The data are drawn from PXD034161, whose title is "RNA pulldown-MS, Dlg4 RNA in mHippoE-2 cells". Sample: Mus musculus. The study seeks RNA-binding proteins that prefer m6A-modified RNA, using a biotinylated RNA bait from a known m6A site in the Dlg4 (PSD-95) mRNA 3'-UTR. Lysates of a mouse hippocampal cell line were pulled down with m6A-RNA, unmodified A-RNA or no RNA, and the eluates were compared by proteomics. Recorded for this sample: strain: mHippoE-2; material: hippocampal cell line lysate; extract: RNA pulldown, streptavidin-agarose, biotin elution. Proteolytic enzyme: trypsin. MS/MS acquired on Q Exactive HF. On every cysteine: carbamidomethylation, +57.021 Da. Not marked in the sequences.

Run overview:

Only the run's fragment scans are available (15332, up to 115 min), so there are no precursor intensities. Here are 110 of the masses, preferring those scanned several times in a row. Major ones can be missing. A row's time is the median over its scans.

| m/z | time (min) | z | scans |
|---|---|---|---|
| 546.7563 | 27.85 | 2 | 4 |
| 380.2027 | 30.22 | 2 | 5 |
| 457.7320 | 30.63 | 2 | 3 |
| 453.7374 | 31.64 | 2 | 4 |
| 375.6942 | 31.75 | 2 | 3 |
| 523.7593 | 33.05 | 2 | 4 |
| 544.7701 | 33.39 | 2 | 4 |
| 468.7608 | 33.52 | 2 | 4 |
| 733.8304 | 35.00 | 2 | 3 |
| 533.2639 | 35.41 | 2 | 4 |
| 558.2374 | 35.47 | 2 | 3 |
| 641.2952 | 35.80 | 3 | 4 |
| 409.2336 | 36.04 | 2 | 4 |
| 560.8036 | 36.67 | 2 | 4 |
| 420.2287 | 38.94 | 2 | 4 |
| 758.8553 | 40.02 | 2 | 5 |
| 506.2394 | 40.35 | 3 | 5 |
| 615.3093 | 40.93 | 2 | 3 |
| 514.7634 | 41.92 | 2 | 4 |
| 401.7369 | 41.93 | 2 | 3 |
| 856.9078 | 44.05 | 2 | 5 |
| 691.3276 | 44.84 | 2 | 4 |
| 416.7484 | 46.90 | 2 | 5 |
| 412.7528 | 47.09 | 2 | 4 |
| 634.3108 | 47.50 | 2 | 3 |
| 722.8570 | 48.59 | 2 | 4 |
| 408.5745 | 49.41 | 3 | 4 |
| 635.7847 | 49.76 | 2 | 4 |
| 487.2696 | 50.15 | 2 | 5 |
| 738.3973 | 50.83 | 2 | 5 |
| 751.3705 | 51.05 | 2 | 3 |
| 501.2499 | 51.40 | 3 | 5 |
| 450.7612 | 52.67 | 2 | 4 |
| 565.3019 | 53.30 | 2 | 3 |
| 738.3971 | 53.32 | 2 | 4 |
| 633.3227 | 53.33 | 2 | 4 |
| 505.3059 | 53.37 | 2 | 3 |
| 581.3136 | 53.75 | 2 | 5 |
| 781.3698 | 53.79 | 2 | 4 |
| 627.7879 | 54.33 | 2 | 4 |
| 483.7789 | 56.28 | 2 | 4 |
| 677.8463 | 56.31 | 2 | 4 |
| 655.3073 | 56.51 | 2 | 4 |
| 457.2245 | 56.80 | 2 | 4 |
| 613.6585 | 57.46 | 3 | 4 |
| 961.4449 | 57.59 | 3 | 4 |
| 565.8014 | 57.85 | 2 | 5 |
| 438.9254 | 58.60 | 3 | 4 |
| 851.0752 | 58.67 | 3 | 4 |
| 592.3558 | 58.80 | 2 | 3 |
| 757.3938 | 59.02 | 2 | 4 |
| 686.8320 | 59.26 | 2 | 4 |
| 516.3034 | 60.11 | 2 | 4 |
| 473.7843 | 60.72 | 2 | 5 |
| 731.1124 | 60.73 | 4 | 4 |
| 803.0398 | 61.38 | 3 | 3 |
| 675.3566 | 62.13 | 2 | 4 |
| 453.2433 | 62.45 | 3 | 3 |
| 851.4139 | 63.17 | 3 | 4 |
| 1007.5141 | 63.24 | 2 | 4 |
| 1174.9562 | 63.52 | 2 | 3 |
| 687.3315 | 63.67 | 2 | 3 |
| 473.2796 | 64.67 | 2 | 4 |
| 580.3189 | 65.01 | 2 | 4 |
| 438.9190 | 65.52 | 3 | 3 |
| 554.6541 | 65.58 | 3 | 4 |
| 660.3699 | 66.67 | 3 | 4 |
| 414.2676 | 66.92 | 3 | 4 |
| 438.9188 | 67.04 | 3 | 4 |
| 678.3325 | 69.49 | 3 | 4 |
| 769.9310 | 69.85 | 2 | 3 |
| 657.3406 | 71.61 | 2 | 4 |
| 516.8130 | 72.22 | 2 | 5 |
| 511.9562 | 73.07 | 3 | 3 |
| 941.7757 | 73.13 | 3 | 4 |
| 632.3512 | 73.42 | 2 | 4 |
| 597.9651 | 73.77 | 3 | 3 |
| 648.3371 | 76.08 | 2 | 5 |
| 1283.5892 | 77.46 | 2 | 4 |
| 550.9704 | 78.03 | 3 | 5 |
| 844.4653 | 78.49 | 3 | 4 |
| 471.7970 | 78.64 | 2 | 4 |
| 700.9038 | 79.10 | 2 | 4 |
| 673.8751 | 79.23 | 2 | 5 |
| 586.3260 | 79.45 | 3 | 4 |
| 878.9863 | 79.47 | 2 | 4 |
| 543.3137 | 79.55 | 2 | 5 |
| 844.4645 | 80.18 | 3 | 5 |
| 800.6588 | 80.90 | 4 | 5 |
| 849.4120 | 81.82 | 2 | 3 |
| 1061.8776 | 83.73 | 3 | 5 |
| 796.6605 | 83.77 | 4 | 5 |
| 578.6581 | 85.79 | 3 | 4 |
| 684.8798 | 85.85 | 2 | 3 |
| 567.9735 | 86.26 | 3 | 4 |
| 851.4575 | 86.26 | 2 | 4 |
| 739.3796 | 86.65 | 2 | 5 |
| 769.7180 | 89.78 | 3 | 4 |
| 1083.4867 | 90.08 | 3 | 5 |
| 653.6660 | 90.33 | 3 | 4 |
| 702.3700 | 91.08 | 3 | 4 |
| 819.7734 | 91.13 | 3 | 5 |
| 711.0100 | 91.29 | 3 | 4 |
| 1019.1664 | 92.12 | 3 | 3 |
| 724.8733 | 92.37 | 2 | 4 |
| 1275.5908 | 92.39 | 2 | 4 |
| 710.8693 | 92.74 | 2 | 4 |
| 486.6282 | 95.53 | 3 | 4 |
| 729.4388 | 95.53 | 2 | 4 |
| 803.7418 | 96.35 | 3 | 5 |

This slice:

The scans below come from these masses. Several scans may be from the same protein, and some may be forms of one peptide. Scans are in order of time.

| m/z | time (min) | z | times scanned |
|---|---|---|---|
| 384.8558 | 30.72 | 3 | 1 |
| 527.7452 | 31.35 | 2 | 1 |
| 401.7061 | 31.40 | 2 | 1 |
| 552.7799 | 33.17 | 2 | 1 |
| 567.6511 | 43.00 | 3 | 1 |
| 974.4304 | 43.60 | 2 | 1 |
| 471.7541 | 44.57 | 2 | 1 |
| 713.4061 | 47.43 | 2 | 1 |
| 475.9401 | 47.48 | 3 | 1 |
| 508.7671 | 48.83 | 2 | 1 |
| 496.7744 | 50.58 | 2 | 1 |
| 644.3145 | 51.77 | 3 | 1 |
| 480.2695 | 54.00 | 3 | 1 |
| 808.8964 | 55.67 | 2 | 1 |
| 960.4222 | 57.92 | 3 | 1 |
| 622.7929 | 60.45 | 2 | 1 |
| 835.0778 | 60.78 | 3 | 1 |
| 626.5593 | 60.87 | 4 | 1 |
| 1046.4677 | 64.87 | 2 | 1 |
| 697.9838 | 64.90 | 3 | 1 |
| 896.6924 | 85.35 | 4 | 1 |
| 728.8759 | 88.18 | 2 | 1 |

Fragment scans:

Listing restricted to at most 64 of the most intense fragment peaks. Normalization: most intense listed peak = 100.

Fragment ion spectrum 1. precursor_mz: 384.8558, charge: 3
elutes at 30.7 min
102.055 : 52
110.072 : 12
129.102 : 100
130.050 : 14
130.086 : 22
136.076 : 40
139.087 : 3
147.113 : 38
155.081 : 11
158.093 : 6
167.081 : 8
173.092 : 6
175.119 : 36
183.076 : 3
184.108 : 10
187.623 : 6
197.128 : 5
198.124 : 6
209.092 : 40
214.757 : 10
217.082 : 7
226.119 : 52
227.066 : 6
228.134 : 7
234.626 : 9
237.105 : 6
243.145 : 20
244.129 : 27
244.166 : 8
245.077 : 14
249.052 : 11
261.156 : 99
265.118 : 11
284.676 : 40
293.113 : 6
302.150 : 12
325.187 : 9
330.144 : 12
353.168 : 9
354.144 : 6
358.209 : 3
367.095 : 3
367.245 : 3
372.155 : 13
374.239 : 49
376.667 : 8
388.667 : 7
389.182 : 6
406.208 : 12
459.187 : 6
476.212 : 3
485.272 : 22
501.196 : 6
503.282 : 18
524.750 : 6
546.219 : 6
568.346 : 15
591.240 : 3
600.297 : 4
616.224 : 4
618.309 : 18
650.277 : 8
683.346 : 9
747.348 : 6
Plausible peptides:
1. NKYEDEINK	very high
Source protein: Keratin, type II cytoskeletal 5 (Krt5, Q922U2) (or a close relative), a common contaminant
Fragment matches: 129.102 -> y1-H2O, 261.156 -> y2, 102.055 -> immonium E, 226.119 -> b2-NH3, 374.239 -> y3, 136.076 -> immonium Y, 147.113 -> y1, 244.129 -> y2-NH3, 485.272 -> y4-H2O, 130.086 -> y1-NH3, 243.145 -> b2, 503.282 -> y4, 618.309 -> y5, 245.077 -> internal-ED, 406.208 -> b3, 265.118 -> internal-YE-CO, 650.277 -> b5, 228.134 -> internal-IN, 217.082 -> internal-ED-CO, 389.182 -> b3-NH3, 227.066 -> internal-ED-H2O, 187.623 -> y3(2+), 293.113 -> internal-YE, 747.348 -> y6, 600.297 -> y5-H2O

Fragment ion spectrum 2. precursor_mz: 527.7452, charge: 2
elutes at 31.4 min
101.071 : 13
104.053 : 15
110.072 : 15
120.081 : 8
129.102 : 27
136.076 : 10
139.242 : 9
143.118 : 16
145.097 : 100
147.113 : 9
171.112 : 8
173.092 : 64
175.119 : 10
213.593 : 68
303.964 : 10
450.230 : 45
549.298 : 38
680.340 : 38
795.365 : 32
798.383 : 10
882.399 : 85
Plausible peptides:
1. TASDMVSTSR	very high
Source protein: 26S proteasome non-ATPase regulatory subunit 12 (Psmd12, Q9D8W5)
Fragment matches: 145.097 -> a2, 882.399 -> y8, 173.092 -> b2, 450.230 -> y4, 549.298 -> y5, 680.340 -> y6, 795.365 -> y7, 104.053 -> immonium M, 175.119 -> y1

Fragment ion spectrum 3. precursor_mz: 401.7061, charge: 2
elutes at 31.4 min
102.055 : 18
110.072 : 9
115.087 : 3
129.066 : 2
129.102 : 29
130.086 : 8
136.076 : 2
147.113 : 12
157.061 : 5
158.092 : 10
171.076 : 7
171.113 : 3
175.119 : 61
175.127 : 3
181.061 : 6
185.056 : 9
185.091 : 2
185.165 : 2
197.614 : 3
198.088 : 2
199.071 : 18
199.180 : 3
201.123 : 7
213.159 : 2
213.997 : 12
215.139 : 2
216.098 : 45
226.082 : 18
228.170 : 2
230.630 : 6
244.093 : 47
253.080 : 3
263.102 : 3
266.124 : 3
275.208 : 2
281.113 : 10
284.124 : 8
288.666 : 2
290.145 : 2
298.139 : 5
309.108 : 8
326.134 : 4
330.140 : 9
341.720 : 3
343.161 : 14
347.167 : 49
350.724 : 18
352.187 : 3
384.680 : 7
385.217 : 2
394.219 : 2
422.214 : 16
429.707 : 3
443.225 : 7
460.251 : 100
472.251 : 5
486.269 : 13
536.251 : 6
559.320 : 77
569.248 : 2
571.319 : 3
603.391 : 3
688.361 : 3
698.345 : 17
Plausible peptides:
1. NEVLGDR	very high
Source protein: Phostensin (Ppp1r18, Q8BQ30)
Fragment matches: 460.251 -> y4, 559.320 -> y5, 175.119 -> y1, 347.167 -> y3, 244.093 -> b2, 216.098 -> a2, 226.082 -> b2-H2O, 102.055 -> immonium E, 343.161 -> b3, 158.092 -> y1-NH3, 330.140 -> y3-NH3, 443.225 -> y4-NH3, 230.630 -> y4(2+), 326.134 -> b3-NH3, 688.361 -> y6, 171.113 -> internal-LG, 185.165 -> internal-VL-CO, 290.145 -> y2, 213.159 -> internal-VL

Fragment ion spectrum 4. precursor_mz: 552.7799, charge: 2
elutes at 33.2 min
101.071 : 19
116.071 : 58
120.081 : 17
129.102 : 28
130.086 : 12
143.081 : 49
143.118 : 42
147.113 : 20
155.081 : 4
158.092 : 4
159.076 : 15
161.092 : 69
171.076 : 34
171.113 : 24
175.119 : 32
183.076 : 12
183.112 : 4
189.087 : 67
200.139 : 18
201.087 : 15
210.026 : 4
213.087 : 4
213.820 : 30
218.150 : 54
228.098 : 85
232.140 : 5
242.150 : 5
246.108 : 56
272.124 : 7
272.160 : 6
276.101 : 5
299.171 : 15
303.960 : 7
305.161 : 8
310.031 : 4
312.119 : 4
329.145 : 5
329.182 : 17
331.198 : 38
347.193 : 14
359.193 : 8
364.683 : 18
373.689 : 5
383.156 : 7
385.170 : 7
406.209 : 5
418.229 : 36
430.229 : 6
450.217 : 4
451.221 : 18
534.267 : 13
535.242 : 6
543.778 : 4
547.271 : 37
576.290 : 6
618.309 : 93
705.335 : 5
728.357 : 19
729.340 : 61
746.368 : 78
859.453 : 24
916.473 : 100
Plausible peptides:
1. STGLQAEAEAK	very high
Source protein: NUAK family SNF1-like kinase 1 (Nuak1, Q641K5)
Fragment matches: 916.473 -> y9, 618.309 -> y6, 228.098 -> b3-H2O, 746.368 -> y7, 161.092 -> a2, 189.087 -> b2, 729.340 -> y7-NH3, 246.108 -> b3, 218.150 -> y2, 143.118 -> internal-GL-CO, 331.198 -> a4, 547.271 -> y5, 418.229 -> y4, 171.076 -> b2-H2O, 129.102 -> y1-H2O, 171.113 -> internal-GL, 859.453 -> y8, 147.113 -> y1, 728.357 -> y7-H2O, 101.071 -> immonium Q, 364.683 -> y7-H2O(2+), 200.139 -> y2-H2O, 329.182 -> y3-H2O, 159.076 -> internal-TG, 299.171 -> internal-GLQ, 201.087 -> internal-AE, 347.193 -> y3, 130.086 -> y1-NH3, 183.076 -> internal-AE-H2O, 359.193 -> b4, 272.124 -> internal-AEA, 272.160 -> internal-TGL, 430.229 -> y8(2+), 242.150 -> internal-LQ, 329.145 -> internal-QAE, 373.689 -> y7(2+), 543.778 -> parent-H2O(2+)

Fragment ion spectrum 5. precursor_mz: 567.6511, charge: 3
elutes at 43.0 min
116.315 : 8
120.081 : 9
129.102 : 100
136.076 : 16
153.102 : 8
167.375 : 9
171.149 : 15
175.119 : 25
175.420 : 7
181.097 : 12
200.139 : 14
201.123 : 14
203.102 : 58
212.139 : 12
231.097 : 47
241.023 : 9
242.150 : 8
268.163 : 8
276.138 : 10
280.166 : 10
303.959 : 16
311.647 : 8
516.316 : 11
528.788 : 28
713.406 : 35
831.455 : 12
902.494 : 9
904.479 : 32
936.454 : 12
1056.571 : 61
Plausible peptides:
1. M(ox)KGLAKPGASEVVLER	high
Source protein: NUAK family SNF1-like kinase 1 (Nuak1, Q641K5)
Fragment matches: 1056.571 -> y10, 713.406 -> y14(2+), 528.788 -> y10(2+), 175.119 -> y1, 212.139 -> b2-CH4SO, 831.455 -> y7, 516.316 -> y4, 276.138 -> b2, 902.494 -> y8, 242.150 -> internal-GLA

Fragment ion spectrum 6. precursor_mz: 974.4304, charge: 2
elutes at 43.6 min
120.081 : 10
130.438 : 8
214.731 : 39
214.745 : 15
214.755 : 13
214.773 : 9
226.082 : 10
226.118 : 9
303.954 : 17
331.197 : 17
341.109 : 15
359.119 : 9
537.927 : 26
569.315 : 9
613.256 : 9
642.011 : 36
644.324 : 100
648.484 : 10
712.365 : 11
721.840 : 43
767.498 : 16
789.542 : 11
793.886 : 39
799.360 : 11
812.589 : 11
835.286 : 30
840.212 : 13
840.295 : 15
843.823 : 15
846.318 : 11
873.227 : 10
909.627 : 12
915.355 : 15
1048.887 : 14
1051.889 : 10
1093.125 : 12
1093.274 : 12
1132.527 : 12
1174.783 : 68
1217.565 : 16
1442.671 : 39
Plausible peptides:
1. ENDFPQSGQDSVPESPSK	high
Source protein: NUAK family SNF1-like kinase 1 (Nuak1, Q641K5)
Fragment matches: 644.324 -> y6, 721.840 -> y14(2+), 1442.671 -> y14, 331.197 -> y3, 1217.565 -> y12, 341.109 -> b3-H2O, 120.081 -> immonium F, 226.082 -> b2-H2O, 613.256 -> internal-PQSGQD, 359.119 -> b3

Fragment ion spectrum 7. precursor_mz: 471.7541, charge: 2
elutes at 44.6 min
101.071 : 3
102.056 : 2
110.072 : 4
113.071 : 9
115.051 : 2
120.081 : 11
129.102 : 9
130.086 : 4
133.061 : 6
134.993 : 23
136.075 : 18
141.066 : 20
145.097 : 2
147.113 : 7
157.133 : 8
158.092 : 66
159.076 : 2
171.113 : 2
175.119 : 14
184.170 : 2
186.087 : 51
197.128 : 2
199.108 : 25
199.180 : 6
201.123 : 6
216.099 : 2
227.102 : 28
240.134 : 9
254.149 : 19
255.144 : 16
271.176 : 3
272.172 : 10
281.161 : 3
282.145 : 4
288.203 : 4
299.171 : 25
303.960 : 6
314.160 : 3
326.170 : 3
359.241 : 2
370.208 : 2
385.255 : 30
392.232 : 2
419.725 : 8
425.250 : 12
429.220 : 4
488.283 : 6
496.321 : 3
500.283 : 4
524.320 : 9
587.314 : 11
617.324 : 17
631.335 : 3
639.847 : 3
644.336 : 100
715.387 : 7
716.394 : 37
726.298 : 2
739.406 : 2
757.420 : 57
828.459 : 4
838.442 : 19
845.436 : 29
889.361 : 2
Plausible peptides:
1. NALGSDLPR	very high
Source protein: Maternal embryonic leucine zipper kinase (Melk, Q61846)
Fragment matches: 644.336 -> y6, 158.092 -> a2, 757.420 -> y7, 186.087 -> b2, 385.255 -> y3, 299.171 -> b3, 255.144 -> y2-NH3, 175.119 -> y1, 587.314 -> y5, 272.172 -> y2, 282.145 -> b3-NH3, 500.283 -> y4, 828.459 -> y8, 314.160 -> y6-NH3(2+), 281.161 -> b3-H2O, 326.170 -> internal-DLP, 271.176 -> a3, 739.406 -> y7-H2O, 171.113 -> internal-LG, 370.208 -> y7-H2O(2+)

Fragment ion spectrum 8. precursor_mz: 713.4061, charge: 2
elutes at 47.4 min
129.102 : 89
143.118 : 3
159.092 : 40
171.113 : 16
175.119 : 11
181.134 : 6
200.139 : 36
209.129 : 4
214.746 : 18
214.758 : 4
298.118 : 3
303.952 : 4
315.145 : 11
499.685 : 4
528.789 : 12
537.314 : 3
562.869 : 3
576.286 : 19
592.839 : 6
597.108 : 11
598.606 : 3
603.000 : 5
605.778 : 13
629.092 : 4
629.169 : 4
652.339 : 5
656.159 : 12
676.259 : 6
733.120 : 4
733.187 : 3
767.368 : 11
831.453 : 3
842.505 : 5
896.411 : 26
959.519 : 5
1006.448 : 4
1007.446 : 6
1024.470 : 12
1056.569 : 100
Relative to scan 5, the neutral mass is about 275.13 Da lighter. Recurring here: scan 5's y1, y7, y10 and y10(2+).
Plausible peptides:
1. GLAKPGASEVVLER	high
Source protein: NUAK family SNF1-like kinase 1 (Nuak1, Q641K5)
Fragment matches: 1056.569 -> y10, 171.113 -> b2, 528.789 -> y10(2+), 175.119 -> y1, 592.839 -> y11(2+), 959.519 -> y9, 831.453 -> y7, 143.118 -> a2

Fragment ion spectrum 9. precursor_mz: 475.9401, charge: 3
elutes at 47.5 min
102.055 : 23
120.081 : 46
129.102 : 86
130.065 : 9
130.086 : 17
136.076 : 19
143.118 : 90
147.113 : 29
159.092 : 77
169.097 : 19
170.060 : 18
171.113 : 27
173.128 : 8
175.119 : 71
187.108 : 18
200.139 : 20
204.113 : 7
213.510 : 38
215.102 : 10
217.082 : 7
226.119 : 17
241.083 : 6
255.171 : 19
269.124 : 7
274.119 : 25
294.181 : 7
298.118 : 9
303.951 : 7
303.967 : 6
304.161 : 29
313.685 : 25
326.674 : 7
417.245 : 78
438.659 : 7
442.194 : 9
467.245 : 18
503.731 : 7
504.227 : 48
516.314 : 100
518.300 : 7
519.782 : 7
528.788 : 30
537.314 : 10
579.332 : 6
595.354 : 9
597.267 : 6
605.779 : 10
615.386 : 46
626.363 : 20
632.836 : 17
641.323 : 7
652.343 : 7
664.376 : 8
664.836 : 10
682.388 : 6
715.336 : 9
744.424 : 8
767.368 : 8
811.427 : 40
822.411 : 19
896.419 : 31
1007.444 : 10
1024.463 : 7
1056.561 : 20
Same neutral mass as scan 8, at another charge and at about the same time. The peaks in common include that scan's b2, y1, y10 and y10(2+).
Plausible peptides:
1. GLAKPGASEVVLER	very high
Source protein: NUAK family SNF1-like kinase 1 (Nuak1, Q641K5)
Fragment matches: 516.314 -> y4, 143.118 -> a2, 417.245 -> y3, 175.119 -> y1, 615.386 -> y5, 811.427 -> b9, 528.788 -> y10(2+), 304.161 -> y2, 171.113 -> b2, 102.055 -> immonium E, 200.139 -> internal-AK, 1056.561 -> y10, 226.119 -> internal-PGA, 595.354 -> b7, 442.194 -> internal-PGASE, 744.424 -> y6, 664.376 -> b8-H2O, 519.782 -> y10-H2O(2+), 217.082 -> internal-SE, 682.388 -> b8

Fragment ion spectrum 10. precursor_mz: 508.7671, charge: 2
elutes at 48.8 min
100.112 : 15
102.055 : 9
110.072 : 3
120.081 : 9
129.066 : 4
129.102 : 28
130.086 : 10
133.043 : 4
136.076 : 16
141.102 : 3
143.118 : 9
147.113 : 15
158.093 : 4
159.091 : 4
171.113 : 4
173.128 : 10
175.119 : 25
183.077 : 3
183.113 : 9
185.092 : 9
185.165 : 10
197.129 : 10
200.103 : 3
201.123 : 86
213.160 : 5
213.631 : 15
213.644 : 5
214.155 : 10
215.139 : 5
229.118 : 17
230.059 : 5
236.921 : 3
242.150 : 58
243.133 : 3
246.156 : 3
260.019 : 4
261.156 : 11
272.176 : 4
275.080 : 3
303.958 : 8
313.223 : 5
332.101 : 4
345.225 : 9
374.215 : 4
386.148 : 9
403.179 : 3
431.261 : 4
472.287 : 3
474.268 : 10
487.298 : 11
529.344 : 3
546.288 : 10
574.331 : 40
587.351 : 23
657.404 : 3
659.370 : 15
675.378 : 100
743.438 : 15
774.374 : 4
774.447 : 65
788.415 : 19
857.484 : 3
Plausible peptides:
1. DLEIDAVNK	very high
Source protein: Pericentrin (Pcnt, P48725)
Fragment matches: 201.123 -> a2, 129.102 -> y1-H2O, 788.415 -> y7, 229.118 -> b2, 659.370 -> y6, 147.113 -> y1, 261.156 -> y2, 130.086 -> y1-NH3, 546.288 -> y5, 102.055 -> immonium E, 431.261 -> y4

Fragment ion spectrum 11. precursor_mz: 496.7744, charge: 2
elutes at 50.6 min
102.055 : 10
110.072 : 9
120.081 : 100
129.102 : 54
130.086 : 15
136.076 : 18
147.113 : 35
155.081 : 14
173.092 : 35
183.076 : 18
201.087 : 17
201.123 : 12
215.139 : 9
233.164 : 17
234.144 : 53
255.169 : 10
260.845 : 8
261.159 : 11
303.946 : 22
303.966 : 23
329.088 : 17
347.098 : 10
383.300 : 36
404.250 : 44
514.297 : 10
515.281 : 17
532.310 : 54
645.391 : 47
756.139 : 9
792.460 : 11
Plausible peptides:
1. EAFIQAVSK	very high
Source protein: Condensin-2 complex subunit G2 (Ncapg2, Q6DFV1)
Fragment matches: 120.081 -> immonium F, 532.310 -> y5, 129.102 -> y1-H2O, 234.144 -> y2, 645.391 -> y6, 404.250 -> y4, 147.113 -> y1, 173.092 -> a2, 183.076 -> b2-H2O, 515.281 -> y5-NH3, 201.087 -> b2, 233.164 -> internal-FI-CO, 130.086 -> y1-NH3, 792.460 -> y7, 261.159 -> internal-FI, 102.055 -> a1, 514.297 -> y5-H2O

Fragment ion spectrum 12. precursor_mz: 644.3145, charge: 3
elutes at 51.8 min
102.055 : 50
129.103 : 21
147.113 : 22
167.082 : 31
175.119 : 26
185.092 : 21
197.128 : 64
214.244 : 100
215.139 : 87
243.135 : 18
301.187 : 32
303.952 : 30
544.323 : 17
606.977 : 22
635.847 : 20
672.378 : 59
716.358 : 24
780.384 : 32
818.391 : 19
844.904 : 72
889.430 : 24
Plausible peptides:
1. ELEECRAELEQLQQR	high
Source protein: Pericentrin (Pcnt, P48725)
Fragment matches: 215.139 -> a2, 844.904 -> y13(2+), 672.378 -> y5, 102.055 -> a1, 780.384 -> y12(2+), 175.119 -> y1, 635.847 -> y10(2+), 243.135 -> b2, 544.323 -> y4

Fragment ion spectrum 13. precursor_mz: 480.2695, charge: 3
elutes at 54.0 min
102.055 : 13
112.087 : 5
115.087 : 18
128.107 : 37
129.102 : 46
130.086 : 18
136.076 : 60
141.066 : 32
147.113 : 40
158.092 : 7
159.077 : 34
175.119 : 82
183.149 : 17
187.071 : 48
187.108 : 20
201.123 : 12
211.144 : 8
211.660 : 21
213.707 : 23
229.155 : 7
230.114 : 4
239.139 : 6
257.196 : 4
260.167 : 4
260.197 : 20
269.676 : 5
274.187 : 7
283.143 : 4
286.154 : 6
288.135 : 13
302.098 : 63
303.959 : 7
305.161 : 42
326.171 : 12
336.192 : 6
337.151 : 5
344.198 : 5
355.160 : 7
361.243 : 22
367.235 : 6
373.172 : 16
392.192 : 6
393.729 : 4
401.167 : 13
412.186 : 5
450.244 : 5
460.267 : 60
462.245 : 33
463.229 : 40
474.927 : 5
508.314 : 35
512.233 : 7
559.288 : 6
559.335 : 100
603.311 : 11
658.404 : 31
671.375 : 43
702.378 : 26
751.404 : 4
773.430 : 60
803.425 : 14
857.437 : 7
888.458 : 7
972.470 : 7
Plausible peptides:
1. KKPLDGEYFTLK	very high
Source protein: Cellular tumor antigen p53 (Tp53, P02340)
Fragment matches: 136.076 -> immonium Y, 129.102 -> b2(2+), 671.375 -> y5, 147.113 -> y1, 508.314 -> y4, 361.243 -> y3, 260.197 -> y2, 130.086 -> y1-NH3, 102.055 -> immonium E, 326.171 -> internal-PLD, 972.470 -> y8, 857.437 -> y7, 512.233 -> internal-PLDGE, 336.192 -> y5(2+), 412.186 -> internal-YFT, 751.404 -> b7-NH3, 257.196 -> b2
Another precursor seems to contribute: ADDVVWVR/2 at m/z 480.25, with 175.119 -> y1, 187.071 -> b2, 274.187 -> y2, 302.098 -> b3, 401.167 -> b4, 460.267 -> y3, 559.335 -> y4, 658.404 -> y5, 773.430 -> y6, 888.458 -> y7

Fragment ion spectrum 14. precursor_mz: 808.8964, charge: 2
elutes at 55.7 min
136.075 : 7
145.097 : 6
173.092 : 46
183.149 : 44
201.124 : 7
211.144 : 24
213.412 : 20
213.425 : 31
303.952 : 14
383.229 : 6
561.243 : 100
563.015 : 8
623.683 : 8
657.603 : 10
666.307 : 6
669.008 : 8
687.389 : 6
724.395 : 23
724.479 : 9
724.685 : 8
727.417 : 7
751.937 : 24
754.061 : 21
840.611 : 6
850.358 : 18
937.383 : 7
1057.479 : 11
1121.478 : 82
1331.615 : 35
Plausible peptides:
1. TAIPLPSSPEADM(ox)SGK	high
Source protein: NUAK family SNF1-like kinase 1 (Nuak1, Q641K5)
Fragment matches: 561.243 -> y11(2+), 1121.478 -> y11, 173.092 -> b2, 183.149 -> internal-IP-CO, 1331.615 -> y13, 211.144 -> internal-IP, 850.358 -> y8, 1057.479 -> y11-CH4SO, 383.229 -> b4, 666.307 -> y13(2+), 145.097 -> a2

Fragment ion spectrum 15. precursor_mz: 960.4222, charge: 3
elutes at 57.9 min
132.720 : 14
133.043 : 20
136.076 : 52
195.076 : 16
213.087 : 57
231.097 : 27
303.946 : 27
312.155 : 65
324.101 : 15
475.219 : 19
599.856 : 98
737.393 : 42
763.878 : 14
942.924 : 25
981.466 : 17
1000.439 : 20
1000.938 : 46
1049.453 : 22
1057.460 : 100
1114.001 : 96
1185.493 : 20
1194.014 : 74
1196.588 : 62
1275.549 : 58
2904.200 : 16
Plausible peptides:
1. ETVYCLNDDDETEVSKEDTIQGYR	high
Source protein: X-ray repair cross-complementing protein 5 (Xrcc5, P27641)
Fragment matches: 1057.460 -> y18(2+), 1114.001 -> y19(2+), 1194.014 -> y20(2+), 312.155 -> b3-H2O, 1196.588 -> y10, 1275.549 -> y21(2+), 213.087 -> b2-H2O, 136.076 -> immonium Y, 1000.938 -> y17(2+)+i, 737.393 -> y6, 231.097 -> b2, 942.924 -> y16(2+), 133.043 -> immonium C(cam), 1000.439 -> y17(2+), 1185.493 -> y20-NH3(2+), 475.219 -> b4-H2O, 981.466 -> y8, 324.101 -> internal-YC

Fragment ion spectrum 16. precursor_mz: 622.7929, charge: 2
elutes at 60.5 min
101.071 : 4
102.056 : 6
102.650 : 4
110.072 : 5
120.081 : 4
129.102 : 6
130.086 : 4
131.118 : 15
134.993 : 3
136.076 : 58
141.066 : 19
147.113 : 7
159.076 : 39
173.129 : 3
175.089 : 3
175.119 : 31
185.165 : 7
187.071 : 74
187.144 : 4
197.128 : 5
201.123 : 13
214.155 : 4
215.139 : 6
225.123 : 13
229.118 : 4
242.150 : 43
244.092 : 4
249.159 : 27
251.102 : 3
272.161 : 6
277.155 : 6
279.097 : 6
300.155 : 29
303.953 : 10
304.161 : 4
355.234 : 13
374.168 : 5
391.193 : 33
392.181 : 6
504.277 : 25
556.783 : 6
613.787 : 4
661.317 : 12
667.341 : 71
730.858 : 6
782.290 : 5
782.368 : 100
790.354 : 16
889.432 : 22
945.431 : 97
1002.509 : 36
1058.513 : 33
Plausible peptides:
1. GELYDYISER	very high
Source protein: NUAK family SNF1-like kinase 1 (Nuak1, Q641K5)
Fragment matches: 782.368 -> y6, 945.431 -> y7, 187.071 -> b2, 667.341 -> y5, 136.076 -> immonium Y, 159.076 -> a2, 1058.513 -> y8, 391.193 -> y3, 175.119 -> y1, 300.155 -> b3, 249.159 -> internal-LY-CO, 504.277 -> y4, 201.123 -> internal-IS, 279.097 -> internal-YD, 102.056 -> immonium E, 277.155 -> internal-LY, 272.161 -> a3, 392.181 -> internal-LYD, 374.168 -> y3-NH3, 304.161 -> y2, 613.787 -> parent-H2O(2+), 251.102 -> internal-YD-CO, 173.129 -> internal-IS-CO

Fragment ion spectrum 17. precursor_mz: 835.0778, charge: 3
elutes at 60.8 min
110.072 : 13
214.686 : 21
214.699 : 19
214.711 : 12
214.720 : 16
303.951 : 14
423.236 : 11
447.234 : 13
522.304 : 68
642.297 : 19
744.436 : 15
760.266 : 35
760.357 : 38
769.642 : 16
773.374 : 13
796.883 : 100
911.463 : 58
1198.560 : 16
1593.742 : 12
Plausible peptides:
1. HSVVVPYEPPEAGSEYTTIHYK	low
Source protein: Cellular tumor antigen p53 (Tp53, P02340), if the peptide is right
Fragment matches: 796.883 -> y14(2+), 522.304 -> b5, 911.463 -> b8, 110.072 -> immonium H, 447.234 -> y3, 423.236 -> b4

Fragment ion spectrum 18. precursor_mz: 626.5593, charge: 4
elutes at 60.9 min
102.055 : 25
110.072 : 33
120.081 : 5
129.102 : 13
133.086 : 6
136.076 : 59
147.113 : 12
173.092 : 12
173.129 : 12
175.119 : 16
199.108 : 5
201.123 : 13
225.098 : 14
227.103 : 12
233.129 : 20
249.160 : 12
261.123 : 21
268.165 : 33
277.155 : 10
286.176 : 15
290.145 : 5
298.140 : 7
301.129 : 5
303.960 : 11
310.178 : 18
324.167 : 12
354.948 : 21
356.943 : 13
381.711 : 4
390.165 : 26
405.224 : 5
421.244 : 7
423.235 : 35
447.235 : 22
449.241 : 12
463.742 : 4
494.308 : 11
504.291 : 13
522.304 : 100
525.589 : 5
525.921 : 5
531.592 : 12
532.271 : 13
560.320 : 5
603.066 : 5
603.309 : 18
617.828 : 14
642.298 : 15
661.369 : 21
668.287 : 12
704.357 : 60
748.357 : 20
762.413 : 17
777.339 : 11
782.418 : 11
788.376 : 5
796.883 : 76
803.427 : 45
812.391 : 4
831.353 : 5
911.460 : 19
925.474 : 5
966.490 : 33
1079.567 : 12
Plausible peptides:
1. HSVVVPYEPPEAGSEYTTIHYK	very high
Source protein: Cellular tumor antigen p53 (Tp53, P02340)
Fragment matches: 522.304 -> b5, 796.883 -> y14(2+), 136.076 -> immonium Y, 423.235 -> b4, 110.072 -> immonium H, 268.165 -> internal-SVV-H2O, 390.165 -> internal-PYE, 102.055 -> immonium E, 447.235 -> y3, 661.369 -> y5, 261.123 -> internal-PY, 233.129 -> internal-PY-CO, 748.357 -> y13(2+), 911.460 -> b8, 310.178 -> y2, 762.413 -> y6, 286.176 -> internal-SVV, 225.098 -> b2, 504.291 -> b5-H2O, 129.102 -> y1-H2O, 324.167 -> b3, 531.592 -> y14(3+), 147.113 -> y1, 227.103 -> internal-EP, 782.418 -> b7, 494.308 -> a5, 298.140 -> internal-PEA, 560.320 -> y4, 925.474 -> y7, 788.376 -> y14-NH3(2+), 199.108 -> internal-EP-CO, 405.224 -> b4-H2O, 301.129 -> internal-HY, 381.711 -> y6(2+)

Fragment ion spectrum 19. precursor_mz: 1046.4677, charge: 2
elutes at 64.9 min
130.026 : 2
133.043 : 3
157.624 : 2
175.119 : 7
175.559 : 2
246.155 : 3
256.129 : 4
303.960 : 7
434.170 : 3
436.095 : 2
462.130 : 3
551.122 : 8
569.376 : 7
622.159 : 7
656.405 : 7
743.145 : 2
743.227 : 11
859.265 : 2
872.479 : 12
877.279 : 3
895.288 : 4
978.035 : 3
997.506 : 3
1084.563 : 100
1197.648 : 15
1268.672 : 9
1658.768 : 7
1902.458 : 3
Plausible peptides:
1. SSVCDCDALPDSESPLLAR	very high
Source protein: NUAK family SNF1-like kinase 1 (Nuak1, Q641K5)
Fragment matches: 1084.563 -> y10, 1197.648 -> y11, 872.479 -> y8, 1268.672 -> y12, 551.122 -> internal-CDCD, 656.405 -> y6, 569.376 -> y5, 175.119 -> y1, 1658.768 -> y15, 895.288 -> b8, 256.129 -> b3-H2O, 877.279 -> b8-H2O, 133.043 -> immonium C(cam), 462.130 -> internal-DCDA, 434.170 -> b4, 246.155 -> y2, 436.095 -> internal-CDC

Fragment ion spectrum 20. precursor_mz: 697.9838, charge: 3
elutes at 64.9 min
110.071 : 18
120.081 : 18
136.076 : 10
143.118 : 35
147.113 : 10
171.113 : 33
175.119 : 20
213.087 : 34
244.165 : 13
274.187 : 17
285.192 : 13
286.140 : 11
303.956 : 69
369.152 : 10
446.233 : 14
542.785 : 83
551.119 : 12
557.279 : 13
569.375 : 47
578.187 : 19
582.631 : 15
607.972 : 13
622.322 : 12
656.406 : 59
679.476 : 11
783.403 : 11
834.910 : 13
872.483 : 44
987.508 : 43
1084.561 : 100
The same neutral mass as scan 19, at another charge and at about the same time. Shared peaks include scan 19's y1, y5, y6, y8 and y10.
Plausible peptides:
1. SSVCDCDALPDSESPLLAR	high
Source protein: NUAK family SNF1-like kinase 1 (Nuak1, Q641K5)
Fragment matches: 1084.561 -> y10, 542.785 -> y10(2+), 656.406 -> y6, 569.375 -> y5, 872.483 -> y8, 987.508 -> y9, 213.087 -> internal-PD, 175.119 -> y1, 285.192 -> y5(2+), 551.119 -> internal-CDCD

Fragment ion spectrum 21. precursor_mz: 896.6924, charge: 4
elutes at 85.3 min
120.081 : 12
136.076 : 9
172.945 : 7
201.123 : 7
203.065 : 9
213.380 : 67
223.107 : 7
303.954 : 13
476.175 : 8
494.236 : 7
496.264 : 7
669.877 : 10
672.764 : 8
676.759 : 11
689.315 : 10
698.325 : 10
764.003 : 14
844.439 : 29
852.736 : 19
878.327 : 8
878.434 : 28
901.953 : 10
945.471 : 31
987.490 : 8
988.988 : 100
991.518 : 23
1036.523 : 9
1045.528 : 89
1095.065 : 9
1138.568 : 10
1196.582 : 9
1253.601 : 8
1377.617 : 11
Plausible peptides:
1. SYSRPSSIISDDSVLSSDSFDLLELQENRPAR	high
Source protein: NUAK family SNF1-like kinase 1 (Nuak1, Q641K5)
Fragment matches: 988.988 -> y17(2+), 1045.528 -> y18(2+), 945.471 -> y16(2+), 844.439 -> y14(2+), 878.434 -> b8, 991.518 -> b9, 120.081 -> immonium F, 1377.617 -> b13-H2O, 669.877 -> y11(2+), 1138.568 -> y20(2+), 901.953 -> y15(2+), 689.315 -> b13-H2O(2+), 698.325 -> b13(2+), 1095.065 -> y19(2+), 136.076 -> immonium Y, 1036.523 -> y18-H2O(2+), 203.065 -> internal-SD, 1253.601 -> y22(2+), 201.123 -> internal-SI, 494.236 -> b4, 496.264 -> b9(2+), 223.107 -> a2

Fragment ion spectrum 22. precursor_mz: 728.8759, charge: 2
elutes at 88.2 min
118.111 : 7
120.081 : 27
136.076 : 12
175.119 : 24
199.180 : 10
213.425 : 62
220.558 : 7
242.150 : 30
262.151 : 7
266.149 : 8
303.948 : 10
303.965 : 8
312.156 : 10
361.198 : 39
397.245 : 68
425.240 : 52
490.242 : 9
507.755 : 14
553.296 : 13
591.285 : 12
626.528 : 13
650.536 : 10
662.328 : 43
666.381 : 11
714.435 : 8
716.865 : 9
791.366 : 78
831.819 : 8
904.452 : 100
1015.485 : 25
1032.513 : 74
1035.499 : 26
Plausible peptides:
1. (pyro)-QSLIQLEATEWR	very high
Source protein: Phostensin (Ppp1r18, Q8BQ30)
Fragment matches: 904.452 -> y7, 791.366 -> y6, 1032.513 -> y8, 397.245 -> a4, 425.240 -> b4, 662.328 -> y5, 361.198 -> y2, 242.150 -> internal-IQ, 1015.485 -> y8-NH3, 175.119 -> y1, 507.755 -> y8-H2O(2+), 553.296 -> b5, 591.285 -> y4, 666.381 -> b6, 312.156 -> b3, 490.242 -> y3

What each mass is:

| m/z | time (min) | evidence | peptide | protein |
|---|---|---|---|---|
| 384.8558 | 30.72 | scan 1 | NKYEDEINK | Krt5 (or a close relative), a contaminant |
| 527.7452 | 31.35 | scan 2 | TASDMVSTSR | Psmd12 |
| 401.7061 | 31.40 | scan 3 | NEVLGDR | Ppp1r18 |
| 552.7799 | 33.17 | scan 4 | STGLQAEAEAK | Nuak1 |
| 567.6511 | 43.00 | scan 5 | M(ox)KGLAKPGASEVVLER | Nuak1 |
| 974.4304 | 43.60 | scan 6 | ENDFPQSGQDSVPESPSK | Nuak1 |
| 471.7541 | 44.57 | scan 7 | NALGSDLPR | Melk |
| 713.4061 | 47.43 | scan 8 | GLAKPGASEVVLER | Nuak1 |
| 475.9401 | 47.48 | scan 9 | GLAKPGASEVVLER | Nuak1 |
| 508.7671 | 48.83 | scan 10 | DLEIDAVNK | Pcnt |
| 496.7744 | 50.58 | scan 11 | EAFIQAVSK | Ncapg2 |
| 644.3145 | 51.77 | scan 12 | ELEECRAELEQLQQR | Pcnt |
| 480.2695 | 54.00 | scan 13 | KKPLDGEYFTLK | Tp53 |
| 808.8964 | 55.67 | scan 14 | TAIPLPSSPEADM(ox)SGK | Nuak1 |
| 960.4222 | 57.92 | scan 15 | ETVYCLNDDDETEVSKEDTIQGYR | Xrcc5 |
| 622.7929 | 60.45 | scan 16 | GELYDYISER | Nuak1 |
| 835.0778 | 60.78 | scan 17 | HSVVVPYEPPEAGSEYTTIHYK (uncertain) | Tp53, if the peptide is right |
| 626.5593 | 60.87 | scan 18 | HSVVVPYEPPEAGSEYTTIHYK | Tp53 |
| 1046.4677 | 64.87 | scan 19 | SSVCDCDALPDSESPLLAR | Nuak1 |
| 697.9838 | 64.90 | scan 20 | SSVCDCDALPDSESPLLAR | Nuak1 |
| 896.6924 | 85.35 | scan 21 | SYSRPSSIISDDSVLSSDSFDLLELQENRPAR | Nuak1 |
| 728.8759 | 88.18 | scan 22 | (pyro)-QSLIQLEATEWR | Ppp1r18 |

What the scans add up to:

- Scans 3 and 22: 2 peptides of Phostensin (Ppp1r18, Q8BQ30). These scans cover residues 107-113 and 251-262 of its 594 residues.
- Scans 4, 5, 6, 8, 9, 14, 16, 19, 20 and 21: 8 peptides of NUAK family SNF1-like kinase 1 (Nuak1, Q641K5). These scans cover residues 139-148, 313-331, 339-365, 375-392, 439-454 and 565-596 of its 658 residues.
- Scans 10 and 12: 2 peptides of Pericentrin (Pcnt, P48725). These scans cover residues 889-903 and 1599-1607 of its 2898 residues.
- Scans 13 and 18: 2 peptides of Cellular tumor antigen p53 (Tp53, P02340). These scans cover residues 211-232 and 317-328 of its 390 residues. Scan 17 may belong here too.